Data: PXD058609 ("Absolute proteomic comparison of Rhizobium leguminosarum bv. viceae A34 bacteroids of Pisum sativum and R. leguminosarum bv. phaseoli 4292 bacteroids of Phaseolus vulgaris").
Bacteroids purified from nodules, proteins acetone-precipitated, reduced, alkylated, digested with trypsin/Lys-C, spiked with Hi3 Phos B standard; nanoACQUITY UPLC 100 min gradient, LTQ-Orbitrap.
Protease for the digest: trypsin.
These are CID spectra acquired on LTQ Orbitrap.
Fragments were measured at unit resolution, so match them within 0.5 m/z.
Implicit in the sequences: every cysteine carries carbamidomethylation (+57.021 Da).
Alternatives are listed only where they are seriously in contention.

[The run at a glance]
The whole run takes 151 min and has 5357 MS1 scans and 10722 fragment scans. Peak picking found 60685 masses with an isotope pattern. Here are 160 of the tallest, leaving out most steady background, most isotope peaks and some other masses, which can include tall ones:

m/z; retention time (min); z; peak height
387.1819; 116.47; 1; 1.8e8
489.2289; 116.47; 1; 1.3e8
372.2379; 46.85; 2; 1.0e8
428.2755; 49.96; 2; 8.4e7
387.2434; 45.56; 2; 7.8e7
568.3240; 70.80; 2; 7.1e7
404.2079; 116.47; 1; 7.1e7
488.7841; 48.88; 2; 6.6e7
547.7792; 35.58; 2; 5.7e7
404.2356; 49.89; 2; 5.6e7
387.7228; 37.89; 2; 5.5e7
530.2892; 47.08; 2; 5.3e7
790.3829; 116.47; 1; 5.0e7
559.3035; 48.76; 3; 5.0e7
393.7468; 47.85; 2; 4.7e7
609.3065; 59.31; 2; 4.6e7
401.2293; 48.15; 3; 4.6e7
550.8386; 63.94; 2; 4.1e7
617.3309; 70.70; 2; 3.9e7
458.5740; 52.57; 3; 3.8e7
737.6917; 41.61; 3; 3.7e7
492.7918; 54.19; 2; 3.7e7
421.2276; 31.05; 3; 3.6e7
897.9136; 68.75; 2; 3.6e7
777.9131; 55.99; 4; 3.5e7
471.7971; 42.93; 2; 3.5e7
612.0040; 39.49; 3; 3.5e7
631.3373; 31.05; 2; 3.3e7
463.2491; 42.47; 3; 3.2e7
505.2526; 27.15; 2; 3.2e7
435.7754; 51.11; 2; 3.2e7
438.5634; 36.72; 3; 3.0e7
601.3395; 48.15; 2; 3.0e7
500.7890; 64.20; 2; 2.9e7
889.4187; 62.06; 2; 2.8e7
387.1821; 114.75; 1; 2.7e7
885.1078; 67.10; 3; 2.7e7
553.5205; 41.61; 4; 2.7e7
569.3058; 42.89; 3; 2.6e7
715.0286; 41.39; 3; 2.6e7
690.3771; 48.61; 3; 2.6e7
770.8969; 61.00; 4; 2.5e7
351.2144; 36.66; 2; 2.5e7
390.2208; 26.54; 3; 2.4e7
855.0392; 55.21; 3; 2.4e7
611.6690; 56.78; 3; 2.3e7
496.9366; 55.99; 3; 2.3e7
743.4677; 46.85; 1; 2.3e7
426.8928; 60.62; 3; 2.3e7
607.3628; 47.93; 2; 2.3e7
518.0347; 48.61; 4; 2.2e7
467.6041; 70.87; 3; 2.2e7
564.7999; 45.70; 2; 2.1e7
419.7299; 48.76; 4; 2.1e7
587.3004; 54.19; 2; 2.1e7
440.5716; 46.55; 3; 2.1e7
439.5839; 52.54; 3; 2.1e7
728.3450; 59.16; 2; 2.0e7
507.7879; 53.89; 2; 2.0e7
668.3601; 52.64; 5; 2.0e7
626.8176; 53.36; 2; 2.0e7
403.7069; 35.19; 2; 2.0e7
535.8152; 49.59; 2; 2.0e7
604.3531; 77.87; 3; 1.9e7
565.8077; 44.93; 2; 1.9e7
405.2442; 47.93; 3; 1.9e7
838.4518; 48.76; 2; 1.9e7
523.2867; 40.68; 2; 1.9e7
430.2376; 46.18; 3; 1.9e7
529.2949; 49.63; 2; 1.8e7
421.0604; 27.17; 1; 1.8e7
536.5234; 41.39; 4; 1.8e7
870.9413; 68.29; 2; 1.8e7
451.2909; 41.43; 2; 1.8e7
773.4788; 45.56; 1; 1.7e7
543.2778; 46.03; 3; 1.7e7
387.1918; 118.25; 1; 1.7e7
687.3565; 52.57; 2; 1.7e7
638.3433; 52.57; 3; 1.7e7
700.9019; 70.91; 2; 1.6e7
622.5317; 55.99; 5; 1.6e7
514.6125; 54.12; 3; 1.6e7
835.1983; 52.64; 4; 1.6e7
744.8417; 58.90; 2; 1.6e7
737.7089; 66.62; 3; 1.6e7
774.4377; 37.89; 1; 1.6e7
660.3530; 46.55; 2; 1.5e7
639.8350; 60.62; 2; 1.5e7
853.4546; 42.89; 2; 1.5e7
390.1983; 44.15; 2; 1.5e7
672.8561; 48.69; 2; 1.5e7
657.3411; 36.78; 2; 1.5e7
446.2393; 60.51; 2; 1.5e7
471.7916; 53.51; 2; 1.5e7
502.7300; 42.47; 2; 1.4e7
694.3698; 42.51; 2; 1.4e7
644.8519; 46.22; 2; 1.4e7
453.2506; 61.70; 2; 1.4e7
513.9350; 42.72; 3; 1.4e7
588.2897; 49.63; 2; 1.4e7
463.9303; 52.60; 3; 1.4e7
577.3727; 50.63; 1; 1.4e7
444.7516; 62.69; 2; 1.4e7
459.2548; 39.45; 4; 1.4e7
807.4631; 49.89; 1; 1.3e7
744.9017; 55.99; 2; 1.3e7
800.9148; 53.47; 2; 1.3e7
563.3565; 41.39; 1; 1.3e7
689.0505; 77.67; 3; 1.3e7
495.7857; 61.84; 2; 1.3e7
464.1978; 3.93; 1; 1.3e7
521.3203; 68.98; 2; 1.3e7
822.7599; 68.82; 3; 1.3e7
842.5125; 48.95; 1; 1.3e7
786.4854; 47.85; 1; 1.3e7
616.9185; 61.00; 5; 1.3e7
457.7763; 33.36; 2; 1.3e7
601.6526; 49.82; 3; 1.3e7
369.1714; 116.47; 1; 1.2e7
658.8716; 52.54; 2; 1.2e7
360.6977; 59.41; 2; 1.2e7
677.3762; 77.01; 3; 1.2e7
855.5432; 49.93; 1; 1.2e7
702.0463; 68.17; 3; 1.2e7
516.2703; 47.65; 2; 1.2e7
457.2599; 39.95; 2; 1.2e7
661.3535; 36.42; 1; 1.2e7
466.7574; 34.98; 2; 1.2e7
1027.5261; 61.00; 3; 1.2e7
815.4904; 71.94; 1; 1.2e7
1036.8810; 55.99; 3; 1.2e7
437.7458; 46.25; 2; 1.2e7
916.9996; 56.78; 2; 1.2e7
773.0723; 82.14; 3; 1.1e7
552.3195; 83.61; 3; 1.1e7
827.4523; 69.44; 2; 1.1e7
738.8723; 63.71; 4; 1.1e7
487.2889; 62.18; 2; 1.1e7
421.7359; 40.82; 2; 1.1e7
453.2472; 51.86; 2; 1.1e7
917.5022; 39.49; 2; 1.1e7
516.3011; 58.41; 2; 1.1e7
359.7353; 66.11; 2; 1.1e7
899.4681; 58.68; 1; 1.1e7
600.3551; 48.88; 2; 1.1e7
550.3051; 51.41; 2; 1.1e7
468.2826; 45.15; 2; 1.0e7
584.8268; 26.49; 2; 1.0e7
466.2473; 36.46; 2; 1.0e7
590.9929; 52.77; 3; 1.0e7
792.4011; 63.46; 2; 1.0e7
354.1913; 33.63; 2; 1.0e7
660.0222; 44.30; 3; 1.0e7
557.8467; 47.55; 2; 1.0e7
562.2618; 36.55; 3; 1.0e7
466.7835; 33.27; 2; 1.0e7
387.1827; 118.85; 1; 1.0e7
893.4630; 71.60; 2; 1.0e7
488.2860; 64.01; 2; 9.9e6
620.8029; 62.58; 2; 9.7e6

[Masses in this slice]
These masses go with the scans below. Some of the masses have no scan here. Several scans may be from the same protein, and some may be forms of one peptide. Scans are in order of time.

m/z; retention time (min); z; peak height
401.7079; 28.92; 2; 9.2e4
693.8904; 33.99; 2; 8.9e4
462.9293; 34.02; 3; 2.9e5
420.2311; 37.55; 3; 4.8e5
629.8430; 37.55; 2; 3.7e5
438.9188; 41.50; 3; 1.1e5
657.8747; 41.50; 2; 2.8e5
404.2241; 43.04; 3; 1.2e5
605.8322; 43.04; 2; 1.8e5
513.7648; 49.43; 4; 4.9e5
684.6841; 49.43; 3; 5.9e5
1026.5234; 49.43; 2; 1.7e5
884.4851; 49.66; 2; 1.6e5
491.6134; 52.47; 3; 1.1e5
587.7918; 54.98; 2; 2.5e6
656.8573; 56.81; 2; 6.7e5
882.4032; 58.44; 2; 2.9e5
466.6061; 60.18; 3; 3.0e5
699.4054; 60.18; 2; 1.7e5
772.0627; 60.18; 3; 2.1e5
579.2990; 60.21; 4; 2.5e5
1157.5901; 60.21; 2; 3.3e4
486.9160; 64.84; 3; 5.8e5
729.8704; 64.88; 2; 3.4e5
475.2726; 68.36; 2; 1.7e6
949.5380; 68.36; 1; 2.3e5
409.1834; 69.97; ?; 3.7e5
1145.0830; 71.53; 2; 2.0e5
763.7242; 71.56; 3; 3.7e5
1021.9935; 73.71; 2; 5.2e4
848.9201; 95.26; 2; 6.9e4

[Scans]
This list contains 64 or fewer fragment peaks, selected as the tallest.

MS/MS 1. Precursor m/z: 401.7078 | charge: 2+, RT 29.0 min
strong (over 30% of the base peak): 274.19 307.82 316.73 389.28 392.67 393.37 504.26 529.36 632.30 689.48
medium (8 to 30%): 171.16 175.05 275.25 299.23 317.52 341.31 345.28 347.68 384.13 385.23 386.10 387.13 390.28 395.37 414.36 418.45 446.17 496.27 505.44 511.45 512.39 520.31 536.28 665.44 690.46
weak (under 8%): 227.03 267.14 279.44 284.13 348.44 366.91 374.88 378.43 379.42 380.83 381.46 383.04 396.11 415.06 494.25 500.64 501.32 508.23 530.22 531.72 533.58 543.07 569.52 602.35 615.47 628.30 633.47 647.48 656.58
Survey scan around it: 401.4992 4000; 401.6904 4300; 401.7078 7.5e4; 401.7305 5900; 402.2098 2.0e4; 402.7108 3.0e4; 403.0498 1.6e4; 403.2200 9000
Peak labels: 171.16 (b2) | 175.05 (y1) | 274.19 (y2) | 299.23 (b3) | 316.73 (y5++) | 345.28 (y6++) | 389.28 (y3) | 390.28 (y3 13C) | 392.67 (prec-H2O++) | 414.36 (b4) | 501.32 (a5) | 504.26 (y4) | 505.44 (y4 13C) | 529.36 (b5) | 530.22 (b5 13C) | 628.30 (b6) | 632.30 (y5) | 633.47 (y5 13C) | 689.48 (y6) | 690.46 (y6 13C)
ID: LGQDDVR (0.99)

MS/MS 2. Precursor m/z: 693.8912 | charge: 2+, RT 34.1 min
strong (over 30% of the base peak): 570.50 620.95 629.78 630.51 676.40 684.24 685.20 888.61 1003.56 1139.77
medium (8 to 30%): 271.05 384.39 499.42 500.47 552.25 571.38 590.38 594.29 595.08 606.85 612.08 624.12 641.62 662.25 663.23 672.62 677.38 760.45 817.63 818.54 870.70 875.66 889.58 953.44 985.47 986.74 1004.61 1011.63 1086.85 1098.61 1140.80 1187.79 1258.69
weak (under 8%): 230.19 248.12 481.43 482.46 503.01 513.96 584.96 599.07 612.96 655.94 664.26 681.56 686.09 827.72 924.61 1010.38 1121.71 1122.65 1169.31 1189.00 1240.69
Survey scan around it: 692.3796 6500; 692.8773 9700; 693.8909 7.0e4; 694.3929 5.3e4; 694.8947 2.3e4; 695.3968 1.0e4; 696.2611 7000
Peak labels: 230.19 (y2-H2O) | 384.39 (b4) | 481.43 (b5-H2O) | 499.42 (b5) | 570.50 (b6) | 571.38 (b6 13C) | 590.38 (y5) | 620.95 (b12++ or y12-H2O++) | 629.78 (y12++) | 685.20 (prec-H2O++) | 817.63 (y7) | 818.54 (y7 13C) | 870.70 (y8-H2O) | 888.61 (y8) | 889.58 (y8 13C) | 1003.56 (y9) | 1004.61 (y9 13C) | 1121.71 (b11-H2O) | 1122.65 (b11-NH3) | 1139.77 (b11) | 1140.80 (b11 13C) | 1187.79 (y11) | 1258.69 (y12)
ID: KAAIDAINRGETK (0.99)

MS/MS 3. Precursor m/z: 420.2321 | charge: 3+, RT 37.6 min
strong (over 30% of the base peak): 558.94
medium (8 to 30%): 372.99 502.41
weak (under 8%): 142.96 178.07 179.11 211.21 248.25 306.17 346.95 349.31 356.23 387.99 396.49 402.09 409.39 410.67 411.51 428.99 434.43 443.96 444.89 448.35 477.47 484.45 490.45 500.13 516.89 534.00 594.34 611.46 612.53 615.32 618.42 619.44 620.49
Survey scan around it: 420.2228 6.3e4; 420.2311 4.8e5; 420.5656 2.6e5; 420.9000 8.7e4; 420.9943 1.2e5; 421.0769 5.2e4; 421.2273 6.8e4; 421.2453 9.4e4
Peak labels: 142.96 (b2) | 372.99 (y10+++) | 444.89 (y8++) | 502.41 (y9++) | 558.94 (y10++) | 594.34 (y11++)
ID: AAIDAINRGETK (0.99)

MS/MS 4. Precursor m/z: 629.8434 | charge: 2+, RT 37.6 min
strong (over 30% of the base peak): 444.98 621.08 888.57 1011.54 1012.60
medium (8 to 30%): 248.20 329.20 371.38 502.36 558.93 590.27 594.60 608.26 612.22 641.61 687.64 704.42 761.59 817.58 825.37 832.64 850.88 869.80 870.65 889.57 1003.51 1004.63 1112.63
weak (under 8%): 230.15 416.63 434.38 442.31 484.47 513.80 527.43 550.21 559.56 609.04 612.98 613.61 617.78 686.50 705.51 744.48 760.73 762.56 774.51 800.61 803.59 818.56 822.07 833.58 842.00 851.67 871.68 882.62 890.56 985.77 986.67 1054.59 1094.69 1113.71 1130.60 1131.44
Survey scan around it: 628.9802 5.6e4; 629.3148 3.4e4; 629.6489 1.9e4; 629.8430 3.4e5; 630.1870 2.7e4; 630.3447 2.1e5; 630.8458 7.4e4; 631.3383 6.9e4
The same neutral mass as scan 3, in a different charge state and at about the same time. Shared peaks include scan 3's y8++, y9++, y10++ and y11++.
Peak labels: 230.15 (y2-H2O) | 248.20 (y2) | 371.38 (b4) | 434.38 (y4) | 442.31 (b5) | 444.98 (y8++) | 502.36 (y9++) | 527.43 (a6) | 558.93 (y10++) | 590.27 (y5) | 594.60 (y11++) | 621.08 (prec-H2O++) | 704.42 (y6) | 705.51 (y6 13C) | 817.58 (y7) | 818.56 (y7 13C) | 825.37 (b8) | 882.62 (b9) | 888.57 (y8) | 889.57 (y8 13C) | 1003.51 (y9) | 1004.63 (y9 13C) | 1011.54 (b10) | 1012.60 (b10 13C) | 1094.69 (b11-H2O) | 1112.63 (b11) | 1113.71 (b11 13C)
ID: AAIDAINRGETK (0.99)

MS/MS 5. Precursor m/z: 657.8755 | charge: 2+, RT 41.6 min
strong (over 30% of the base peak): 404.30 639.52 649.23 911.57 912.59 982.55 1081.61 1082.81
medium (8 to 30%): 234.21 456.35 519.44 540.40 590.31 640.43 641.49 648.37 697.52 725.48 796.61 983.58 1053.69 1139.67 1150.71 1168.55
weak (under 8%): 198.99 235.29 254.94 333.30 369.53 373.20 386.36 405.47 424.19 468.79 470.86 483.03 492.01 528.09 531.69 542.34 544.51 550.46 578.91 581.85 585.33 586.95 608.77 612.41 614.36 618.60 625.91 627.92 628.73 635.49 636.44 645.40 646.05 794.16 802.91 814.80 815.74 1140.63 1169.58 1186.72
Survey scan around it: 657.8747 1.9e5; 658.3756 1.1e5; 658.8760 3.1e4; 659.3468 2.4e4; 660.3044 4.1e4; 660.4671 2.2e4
Peak labels: 234.21 (y2) | 333.30 (y3) | 386.36 (y4-H2O) | 404.30 (y4) | 405.47 (y4 13C) | 456.35 (a4) | 519.44 (y5) | 590.31 (y6) | 612.41 (b5) | 649.23 (prec-H2O++) | 697.52 (a6) | 725.48 (b6) | 796.61 (b7) | 911.57 (b8) | 912.59 (b8 13C) | 982.55 (b9) | 983.58 (b9 13C) | 1053.69 (a10) | 1081.61 (b10) | 1082.81 (b10 13C) | 1150.71 (b11-H2O) | 1168.55 (b11) | 1169.58 (b11 13C)
ID: VVREQIADAVSK (0.99)

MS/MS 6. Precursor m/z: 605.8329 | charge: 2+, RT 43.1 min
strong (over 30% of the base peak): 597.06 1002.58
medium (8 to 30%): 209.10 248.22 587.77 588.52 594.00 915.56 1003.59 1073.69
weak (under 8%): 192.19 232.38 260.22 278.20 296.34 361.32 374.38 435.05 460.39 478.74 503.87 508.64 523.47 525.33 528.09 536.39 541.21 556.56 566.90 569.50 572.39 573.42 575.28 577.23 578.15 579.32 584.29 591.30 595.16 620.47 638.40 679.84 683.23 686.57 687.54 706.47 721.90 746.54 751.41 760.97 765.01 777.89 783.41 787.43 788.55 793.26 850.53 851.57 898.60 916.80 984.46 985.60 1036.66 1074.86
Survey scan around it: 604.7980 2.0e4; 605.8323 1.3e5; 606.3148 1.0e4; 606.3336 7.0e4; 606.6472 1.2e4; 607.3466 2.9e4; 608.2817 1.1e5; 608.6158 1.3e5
Peak labels: 209.10 (b2) | 278.20 (b3-H2O) | 296.34 (b3) | 361.32 (y3) | 460.39 (y4) | 573.42 (y5) | 597.06 (prec-H2O++) | 686.57 (y6) | 687.54 (y6 13C) | 787.43 (y7) | 788.55 (y7 13C) | 850.53 (b8) | 851.57 (b8 13C) | 898.60 (y8-NH3) | 915.56 (y8) | 1002.58 (y9) | 1003.59 (y9 13C) | 1036.66 (b10) | 1073.69 (y10) | 1074.86 (y10 13C)
ID: HASQTLLVGER (0.99)

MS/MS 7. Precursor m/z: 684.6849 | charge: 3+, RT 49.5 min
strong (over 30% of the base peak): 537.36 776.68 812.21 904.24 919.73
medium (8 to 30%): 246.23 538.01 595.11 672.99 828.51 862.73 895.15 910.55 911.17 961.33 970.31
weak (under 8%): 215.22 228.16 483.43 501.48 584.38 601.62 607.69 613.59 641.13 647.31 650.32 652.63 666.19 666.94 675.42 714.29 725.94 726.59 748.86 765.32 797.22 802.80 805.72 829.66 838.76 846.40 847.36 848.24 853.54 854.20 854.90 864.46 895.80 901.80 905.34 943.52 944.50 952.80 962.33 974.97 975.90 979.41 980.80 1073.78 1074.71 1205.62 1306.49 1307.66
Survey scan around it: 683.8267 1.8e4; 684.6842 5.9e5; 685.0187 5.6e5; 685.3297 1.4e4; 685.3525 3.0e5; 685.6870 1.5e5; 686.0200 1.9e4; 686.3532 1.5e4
Peak labels: 215.22 (b2) | 228.16 (y2-H2O) | 246.23 (y2) | 483.43 (b5-H2O) | 501.48 (b5) | 537.36 (y9++) | 595.11 (y10++) | 725.94 (y12++) | 776.68 (y13++) | 812.21 (y14++) | 853.54 (y15-H2O++) | 862.73 (y15++) | 864.46 (b8) | 895.15 (b16-H2O++) | 904.24 (b16++) | 910.55 (y16-H2O++) | 919.73 (y16++) | 970.31 (y17++) | 979.41 (b9) | 1073.78 (y9) | 1074.71 (y9 13C)
ID: ITNTATFDDPKVKEMDVK (0.99)

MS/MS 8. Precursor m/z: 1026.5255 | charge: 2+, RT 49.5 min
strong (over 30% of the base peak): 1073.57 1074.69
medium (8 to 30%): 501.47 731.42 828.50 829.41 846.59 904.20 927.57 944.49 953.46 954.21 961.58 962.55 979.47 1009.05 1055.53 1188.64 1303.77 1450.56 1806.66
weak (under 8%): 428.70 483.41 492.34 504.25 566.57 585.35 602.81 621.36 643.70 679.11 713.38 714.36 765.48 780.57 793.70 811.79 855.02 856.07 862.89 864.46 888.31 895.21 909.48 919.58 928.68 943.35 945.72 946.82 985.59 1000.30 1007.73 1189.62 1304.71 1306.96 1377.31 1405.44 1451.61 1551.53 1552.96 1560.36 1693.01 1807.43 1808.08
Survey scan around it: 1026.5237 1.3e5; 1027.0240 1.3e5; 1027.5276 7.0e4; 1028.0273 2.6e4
Same neutral mass as scan 7, at another charge and at about the same time. The peaks in common include scan 7's b5, b8, b9, b16++, y9 and y16++.
Peak labels: 483.41 (b5-H2O) | 492.34 (y4) | 501.47 (b5) | 585.35 (b6-NH3) | 621.36 (y5) | 731.42 (b7-H2O or y6-H2O) | 846.59 (b15++ or b8-H2O) | 864.46 (b8) | 904.20 (b16++) | 919.58 (y16++) | 944.49 (b17-H2O++) | 953.46 (b17++) | 962.55 (b9-NH3) | 979.47 (b9) | 1055.53 (y9-H2O) | 1073.57 (y9) | 1074.69 (y9 13C) | 1188.64 (y10) | 1189.62 (y10 13C) | 1303.77 (y11 or b12) | 1450.56 (y12) | 1451.61 (y12 13C) | 1806.66 (b16)
ID: ITNTATFDDPKVKEMDVK (0.99)

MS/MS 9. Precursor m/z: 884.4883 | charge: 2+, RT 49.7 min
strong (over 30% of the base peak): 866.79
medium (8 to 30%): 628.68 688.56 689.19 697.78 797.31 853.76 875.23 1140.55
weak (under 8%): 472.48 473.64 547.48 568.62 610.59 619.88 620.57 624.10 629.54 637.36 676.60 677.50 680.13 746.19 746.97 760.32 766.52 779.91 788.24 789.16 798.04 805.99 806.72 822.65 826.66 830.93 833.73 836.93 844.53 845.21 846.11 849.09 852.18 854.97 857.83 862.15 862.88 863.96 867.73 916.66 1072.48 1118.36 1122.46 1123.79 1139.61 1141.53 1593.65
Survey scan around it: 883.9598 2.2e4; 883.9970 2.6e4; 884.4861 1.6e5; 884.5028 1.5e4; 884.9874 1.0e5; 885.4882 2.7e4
Peak labels: nothing assigned
ID: none found

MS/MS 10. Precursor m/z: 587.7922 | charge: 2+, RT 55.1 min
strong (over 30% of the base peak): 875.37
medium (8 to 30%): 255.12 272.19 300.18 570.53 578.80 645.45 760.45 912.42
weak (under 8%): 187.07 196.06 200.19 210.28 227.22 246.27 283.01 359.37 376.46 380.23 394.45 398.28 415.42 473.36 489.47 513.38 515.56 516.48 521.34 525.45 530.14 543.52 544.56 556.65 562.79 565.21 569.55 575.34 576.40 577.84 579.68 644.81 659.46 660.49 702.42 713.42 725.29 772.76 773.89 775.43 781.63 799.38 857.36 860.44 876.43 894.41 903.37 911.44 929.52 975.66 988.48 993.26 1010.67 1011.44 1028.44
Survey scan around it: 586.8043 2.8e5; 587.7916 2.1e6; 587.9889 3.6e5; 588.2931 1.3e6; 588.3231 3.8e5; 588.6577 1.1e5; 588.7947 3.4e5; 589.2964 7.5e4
Peak labels: nothing assigned
ID: unassigned

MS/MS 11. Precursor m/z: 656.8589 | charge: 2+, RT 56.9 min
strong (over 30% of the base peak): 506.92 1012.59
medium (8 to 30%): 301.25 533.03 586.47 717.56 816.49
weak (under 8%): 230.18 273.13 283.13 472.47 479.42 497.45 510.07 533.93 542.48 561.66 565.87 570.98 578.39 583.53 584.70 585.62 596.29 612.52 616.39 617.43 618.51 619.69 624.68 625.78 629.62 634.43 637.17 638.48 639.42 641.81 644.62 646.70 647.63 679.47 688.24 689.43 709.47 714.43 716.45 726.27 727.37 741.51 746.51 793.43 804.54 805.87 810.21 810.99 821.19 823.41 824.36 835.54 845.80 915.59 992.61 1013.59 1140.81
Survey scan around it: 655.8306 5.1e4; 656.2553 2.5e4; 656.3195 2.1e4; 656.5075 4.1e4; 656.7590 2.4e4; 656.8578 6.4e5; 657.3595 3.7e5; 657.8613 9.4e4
Peak labels: 230.18 (b3) | 273.13 (a4) | 283.13 (b4-H2O) | 301.25 (b4) | 472.47 (y4) | 479.42 (b6-H2O) | 497.45 (b6) | 506.92 (y9++) | 578.39 (b7-H2O) | 586.47 (y5) | 596.29 (b7) | 709.47 (b8-H2O) | 717.56 (y6) | 816.49 (y7) | 823.41 (b9-H2O) | 915.59 (y8) | 1012.59 (y9) | 1013.59 (y9 13C) | 1140.81 (y11)
ID: TAGAPVVMNPISR (0.99)

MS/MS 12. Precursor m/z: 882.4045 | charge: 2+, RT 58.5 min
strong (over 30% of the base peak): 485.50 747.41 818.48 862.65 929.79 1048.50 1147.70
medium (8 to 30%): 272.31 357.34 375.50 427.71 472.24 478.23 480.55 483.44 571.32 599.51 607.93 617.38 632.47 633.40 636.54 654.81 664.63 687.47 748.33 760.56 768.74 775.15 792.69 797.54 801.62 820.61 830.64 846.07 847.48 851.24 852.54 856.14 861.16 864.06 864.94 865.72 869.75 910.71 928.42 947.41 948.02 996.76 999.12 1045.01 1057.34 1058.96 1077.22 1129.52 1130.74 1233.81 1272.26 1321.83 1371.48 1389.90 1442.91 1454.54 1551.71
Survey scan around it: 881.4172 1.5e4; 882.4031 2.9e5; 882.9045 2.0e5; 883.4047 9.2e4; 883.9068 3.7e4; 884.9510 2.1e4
Peak labels: 617.38 (b6) | 632.47 (y5) | 747.41 (y6) | 748.33 (y6 13C) | 818.48 (y7) | 928.42 (b9-H2O) | 947.41 (y8) | 1048.50 (y9) | 1147.70 (y10)
ID: SEATDLVTEADEQAER (0.90)

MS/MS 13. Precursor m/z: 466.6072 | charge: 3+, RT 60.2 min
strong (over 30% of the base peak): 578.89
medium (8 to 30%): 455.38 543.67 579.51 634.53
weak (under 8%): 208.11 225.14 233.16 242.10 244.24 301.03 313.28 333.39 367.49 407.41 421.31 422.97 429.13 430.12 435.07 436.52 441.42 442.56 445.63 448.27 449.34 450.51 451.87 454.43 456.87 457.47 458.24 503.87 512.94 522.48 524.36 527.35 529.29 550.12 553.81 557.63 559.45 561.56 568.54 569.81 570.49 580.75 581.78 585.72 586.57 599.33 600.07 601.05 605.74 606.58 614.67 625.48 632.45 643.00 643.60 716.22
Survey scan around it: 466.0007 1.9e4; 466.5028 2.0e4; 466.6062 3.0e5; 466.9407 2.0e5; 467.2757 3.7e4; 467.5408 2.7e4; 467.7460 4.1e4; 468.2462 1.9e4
Peak labels: 225.14 (b2-NH3) | 242.10 (b2) | 450.51 (y8++) | 529.29 (y5) | 543.67 (y10++) | 578.89 (y11++) | 643.00 (y12++)
ID: LQAADLEKAITPK (0.99)

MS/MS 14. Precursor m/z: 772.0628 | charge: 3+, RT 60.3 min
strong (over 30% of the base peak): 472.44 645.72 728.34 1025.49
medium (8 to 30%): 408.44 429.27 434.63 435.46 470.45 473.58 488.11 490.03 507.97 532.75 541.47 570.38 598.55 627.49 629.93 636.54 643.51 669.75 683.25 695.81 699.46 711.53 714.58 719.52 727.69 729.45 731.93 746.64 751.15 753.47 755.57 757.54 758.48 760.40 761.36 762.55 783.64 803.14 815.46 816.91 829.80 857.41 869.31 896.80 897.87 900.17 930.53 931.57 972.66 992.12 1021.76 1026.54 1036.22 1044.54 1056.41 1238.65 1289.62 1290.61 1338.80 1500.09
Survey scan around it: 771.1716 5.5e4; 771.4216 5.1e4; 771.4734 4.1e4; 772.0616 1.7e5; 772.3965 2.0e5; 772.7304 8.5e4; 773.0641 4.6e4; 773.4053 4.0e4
Peak labels: 408.44 (y7++) | 541.47 (b5) | 598.55 (b6) | 629.93 (y18+++) | 645.72 (y11++) | 711.53 (b7) | 714.58 (y6) | 815.46 (y7) | 930.53 (y8) | 1025.49 (b11) | 1026.54 (b11 13C) | 1289.62 (y11) | 1290.61 (y11 13C)
ID: GRDVIGLGAGEPDFDTPDNIKK (0.90)

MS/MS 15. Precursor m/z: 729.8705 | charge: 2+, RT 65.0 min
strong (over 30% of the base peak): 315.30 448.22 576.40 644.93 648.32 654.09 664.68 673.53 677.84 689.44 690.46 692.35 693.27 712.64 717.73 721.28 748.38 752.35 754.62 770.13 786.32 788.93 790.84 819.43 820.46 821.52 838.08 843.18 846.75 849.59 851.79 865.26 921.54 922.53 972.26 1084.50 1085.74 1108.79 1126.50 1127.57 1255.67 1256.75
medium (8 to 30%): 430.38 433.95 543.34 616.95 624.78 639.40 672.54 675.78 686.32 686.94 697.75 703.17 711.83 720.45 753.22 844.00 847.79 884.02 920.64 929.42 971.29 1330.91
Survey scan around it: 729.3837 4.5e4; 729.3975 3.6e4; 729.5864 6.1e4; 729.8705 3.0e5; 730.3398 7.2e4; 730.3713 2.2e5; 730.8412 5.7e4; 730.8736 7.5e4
Peak labels: 448.22 (y4) | 576.40 (y5) | 639.40 (b6) | 644.93 (y11++) | 673.53 (y12++) | 689.44 (y6) | 690.46 (y6 13C) | 721.28 (prec-H2O++) | 752.35 (b7-H2O) | 820.46 (y7) | 821.52 (y7 13C) | 921.54 (y8) | 922.53 (y8 13C) | 1084.50 (y9) | 1126.50 (b10) | 1255.67 (b11) | 1256.75 (b11 13C)
ID: LGGFYTMLKDEGK (0.99)

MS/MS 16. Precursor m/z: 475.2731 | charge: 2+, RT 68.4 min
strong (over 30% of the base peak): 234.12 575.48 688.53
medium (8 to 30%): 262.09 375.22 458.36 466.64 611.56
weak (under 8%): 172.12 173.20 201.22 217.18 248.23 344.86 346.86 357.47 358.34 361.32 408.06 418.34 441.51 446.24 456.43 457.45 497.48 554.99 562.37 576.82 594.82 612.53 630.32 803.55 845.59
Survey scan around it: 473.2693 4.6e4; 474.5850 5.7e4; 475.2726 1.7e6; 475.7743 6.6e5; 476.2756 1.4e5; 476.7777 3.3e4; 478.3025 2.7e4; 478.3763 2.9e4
Peak labels: 234.12 (a2) | 248.23 (y2) | 262.09 (b2) | 375.22 (b3) | 418.34 (y7++) | 446.24 (a4) | 457.45 (b4-NH3) | 458.36 (y4-H2O) | 466.64 (prec-H2O++) | 575.48 (y5) | 688.53 (y6)
ID: NFLVDITK (0.99)

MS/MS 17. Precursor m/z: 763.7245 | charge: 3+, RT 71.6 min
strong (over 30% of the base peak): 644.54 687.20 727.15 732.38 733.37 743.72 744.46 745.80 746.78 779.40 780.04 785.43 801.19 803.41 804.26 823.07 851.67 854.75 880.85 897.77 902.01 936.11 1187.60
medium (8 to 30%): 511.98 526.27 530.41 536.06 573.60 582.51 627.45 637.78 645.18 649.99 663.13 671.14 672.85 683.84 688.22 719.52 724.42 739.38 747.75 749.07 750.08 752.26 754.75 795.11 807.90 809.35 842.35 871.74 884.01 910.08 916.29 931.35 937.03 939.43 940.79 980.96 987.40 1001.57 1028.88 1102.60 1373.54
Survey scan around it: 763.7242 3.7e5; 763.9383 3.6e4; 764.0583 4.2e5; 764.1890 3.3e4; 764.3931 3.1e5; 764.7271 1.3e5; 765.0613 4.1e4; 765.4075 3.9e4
Peak labels: 530.41 (y5) | 582.51 (b6) | 645.18 (y6) | 687.20 (b13++) | 732.38 (y7) | 733.37 (y7 13C) | 779.40 (b15++) | 803.41 (y8) | 823.07 (b16++) | 854.75 (y16++) | 880.85 (b17++) | 931.35 (b9) | 1028.88 (b20++) | 1102.60 (y10) | 1187.60 (b12) | 1373.54 (b13)
ID: VAQGLIYGENAAWIASDPAQSK (0.90)

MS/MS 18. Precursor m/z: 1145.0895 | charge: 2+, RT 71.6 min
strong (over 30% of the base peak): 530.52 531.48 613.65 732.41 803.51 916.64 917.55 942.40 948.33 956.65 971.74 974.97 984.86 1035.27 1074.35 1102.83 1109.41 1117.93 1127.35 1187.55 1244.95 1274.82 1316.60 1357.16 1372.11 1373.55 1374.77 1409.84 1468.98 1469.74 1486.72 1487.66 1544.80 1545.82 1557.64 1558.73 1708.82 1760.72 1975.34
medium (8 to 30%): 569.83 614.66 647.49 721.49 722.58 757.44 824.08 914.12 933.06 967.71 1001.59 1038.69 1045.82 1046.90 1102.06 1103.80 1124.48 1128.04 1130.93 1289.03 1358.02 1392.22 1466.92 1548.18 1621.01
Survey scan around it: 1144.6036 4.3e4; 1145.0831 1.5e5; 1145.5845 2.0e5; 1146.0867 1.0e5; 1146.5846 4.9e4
The same neutral mass as scan 17, at another charge and at about the same time. Shared peaks include scan 17's b12, b13, y5, y7 and y8.
Peak labels: 530.52 (y5) | 732.41 (y7) | 803.51 (y8) | 916.64 (y9) | 967.71 (y18++) | 1045.82 (b10) | 1187.55 (b12) | 1373.55 (b13) | 1486.72 (b14) | 1544.80 (y15) | 1545.82 (y15 13C) | 1557.64 (b15)
ID: VAQGLIYGENAAWIASDPAQSK (0.90)

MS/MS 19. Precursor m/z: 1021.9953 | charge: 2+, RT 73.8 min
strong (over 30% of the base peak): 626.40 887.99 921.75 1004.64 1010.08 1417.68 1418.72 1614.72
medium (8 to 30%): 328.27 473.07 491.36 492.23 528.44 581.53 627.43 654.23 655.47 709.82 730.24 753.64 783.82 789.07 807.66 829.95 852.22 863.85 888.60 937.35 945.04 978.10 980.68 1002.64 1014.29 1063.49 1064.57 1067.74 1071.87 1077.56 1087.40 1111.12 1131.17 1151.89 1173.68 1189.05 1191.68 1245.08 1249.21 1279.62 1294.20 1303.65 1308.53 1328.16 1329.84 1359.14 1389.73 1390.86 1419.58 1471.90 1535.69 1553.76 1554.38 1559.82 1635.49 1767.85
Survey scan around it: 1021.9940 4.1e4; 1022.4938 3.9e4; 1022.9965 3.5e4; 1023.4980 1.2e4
Peak labels: 491.36 (y4) | 626.40 (b6) | 627.43 (b6 13C) | 654.23 (y5) | 753.64 (y6) | 807.66 (y14++) | 980.68 (b10) | 1063.49 (y8) | 1064.57 (y8 13C) | 1173.68 (y10-H2O) | 1191.68 (y10) | 1303.65 (y11-NH3) | 1389.73 (b13) | 1390.86 (b13 13C) | 1417.68 (y12)
ID: GIVCPVPEGAFYVYPSCK (0.90)

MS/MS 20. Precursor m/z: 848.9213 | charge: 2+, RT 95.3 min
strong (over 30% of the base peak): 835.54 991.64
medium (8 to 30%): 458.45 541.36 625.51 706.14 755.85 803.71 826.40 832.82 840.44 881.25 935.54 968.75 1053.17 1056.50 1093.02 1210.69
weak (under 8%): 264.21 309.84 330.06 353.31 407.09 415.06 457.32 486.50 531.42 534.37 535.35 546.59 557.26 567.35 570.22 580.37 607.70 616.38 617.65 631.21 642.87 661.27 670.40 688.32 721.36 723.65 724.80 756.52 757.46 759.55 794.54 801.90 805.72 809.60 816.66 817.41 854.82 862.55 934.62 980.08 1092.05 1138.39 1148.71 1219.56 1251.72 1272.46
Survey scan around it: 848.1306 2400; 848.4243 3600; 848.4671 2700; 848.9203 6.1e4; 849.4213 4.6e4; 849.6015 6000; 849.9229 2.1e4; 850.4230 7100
Peak labels: 541.36 (b6-H2O) | 688.32 (b7-H2O) | 706.14 (b7) | 721.36 (y6-NH3) | 755.85 (y14++) | 835.54 (y7) | 862.55 (b9) | 991.64 (y9) | 1219.56 (b12) | 1251.72 (y11)
ID: DASGDLFGVPMEAFLK (0.99)

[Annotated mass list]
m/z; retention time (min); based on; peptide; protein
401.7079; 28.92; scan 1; LGQDDVR; Inositol monophosphatase (A0A4Q1TYX3)
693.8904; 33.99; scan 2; KAAIDAINRGETK; Aminotransferase (A0A2Z4YD86)
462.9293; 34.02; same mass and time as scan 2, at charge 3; KAAIDAINRGETK; Aminotransferase (A0A2Z4YD86)
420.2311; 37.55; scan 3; AAIDAINRGETK; Aminotransferase (A0A2Z4YD86)
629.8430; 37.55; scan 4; AAIDAINRGETK; Aminotransferase (A0A2Z4YD86)
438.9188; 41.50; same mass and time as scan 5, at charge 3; VVREQIADAVSK; Aldehyde dehydrogenase (A0A179BX48)
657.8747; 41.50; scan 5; VVREQIADAVSK; Aldehyde dehydrogenase (A0A179BX48)
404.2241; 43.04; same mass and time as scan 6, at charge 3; HASQTLLVGER; Aldehyde dehydrogenase (A0A179BX48)
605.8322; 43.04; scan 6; HASQTLLVGER; Aldehyde dehydrogenase (A0A179BX48)
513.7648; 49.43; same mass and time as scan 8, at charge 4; ITNTATFDDPKVKEMDVK; Sugar ABC transporter substrate-binding protein (A0A179BK64)
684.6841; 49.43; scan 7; ITNTATFDDPKVKEMDVK; Sugar ABC transporter substrate-binding protein (A0A179BK64)
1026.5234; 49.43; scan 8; ITNTATFDDPKVKEMDVK; Sugar ABC transporter substrate-binding protein (A0A179BK64)
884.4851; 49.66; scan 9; unknown; -
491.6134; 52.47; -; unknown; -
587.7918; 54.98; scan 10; unknown; -
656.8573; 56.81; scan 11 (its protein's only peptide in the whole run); TAGAPVVMNPISR; Ozone-responsive stress-related protein (V7CZA0) (rests on one peptide)
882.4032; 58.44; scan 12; SEATDLVTEADEQAER; Inositol monophosphatase (A0A4Q1TYX3)
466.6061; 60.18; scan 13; LQAADLEKAITPK; Aminotransferase (A0A2Z4YD86)
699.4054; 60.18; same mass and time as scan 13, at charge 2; LQAADLEKAITPK; Aminotransferase (A0A2Z4YD86)
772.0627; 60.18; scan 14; GRDVIGLGAGEPDFDTPDNIKK; Aminotransferase (A0A2Z4YD86)
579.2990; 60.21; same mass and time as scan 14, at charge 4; GRDVIGLGAGEPDFDTPDNIKK; Aminotransferase (A0A2Z4YD86)
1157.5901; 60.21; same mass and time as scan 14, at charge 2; GRDVIGLGAGEPDFDTPDNIKK; Aminotransferase (A0A2Z4YD86)
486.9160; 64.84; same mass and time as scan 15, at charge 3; LGGFYTMLKDEGK; Sugar ABC transporter substrate-binding protein (A0A179BK64)
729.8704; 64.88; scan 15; LGGFYTMLKDEGK; Sugar ABC transporter substrate-binding protein (A0A179BK64)
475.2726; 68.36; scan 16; NFLVDITK; Sugar ABC transporter substrate-binding protein (A0A179BK64)
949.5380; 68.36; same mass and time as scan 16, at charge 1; NFLVDITK; Sugar ABC transporter substrate-binding protein (A0A179BK64)
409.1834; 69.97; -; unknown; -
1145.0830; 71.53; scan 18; VAQGLIYGENAAWIASDPAQSK; Sugar ABC transporter substrate-binding protein (A0A179BK64)
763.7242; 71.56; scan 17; VAQGLIYGENAAWIASDPAQSK; Sugar ABC transporter substrate-binding protein (A0A179BK64)
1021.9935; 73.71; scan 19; GIVCPVPEGAFYVYPSCK; Aminotransferase (A0A2Z4YD86)
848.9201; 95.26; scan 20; DASGDLFGVPMEAFLK; Sugar ABC transporter substrate-binding protein (A0A179BK64)

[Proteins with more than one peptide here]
- Scans 1 and 12: 2 peptides of Inositol monophosphatase (B5P46_21470, A0A4Q1TYX3). These scans cover residues 29-35 and 38-53 of its 274 residues.
- Scans 2, 3, 4, 13, 14 and 19: 5 peptides of Aminotransferase (DLJ82_1609, A0A2Z4YD86). These scans cover residues 30-63, 152-164 and 314-331 of its 400 residues.
- Scans 5 and 6: 2 peptides of Aldehyde dehydrogenase (A4U53_14865, A0A179BX48). These scans cover residues 156-166 and 313-324 of its 461 residues.
- Scans 7, 8, 15, 16, 17, 18 and 20: 5 peptides of Sugar ABC transporter substrate-binding protein (A4U53_26550, A0A179BK64). These scans cover residues 111-118, 145-160, 302-323 and 393-423 of its 477 residues.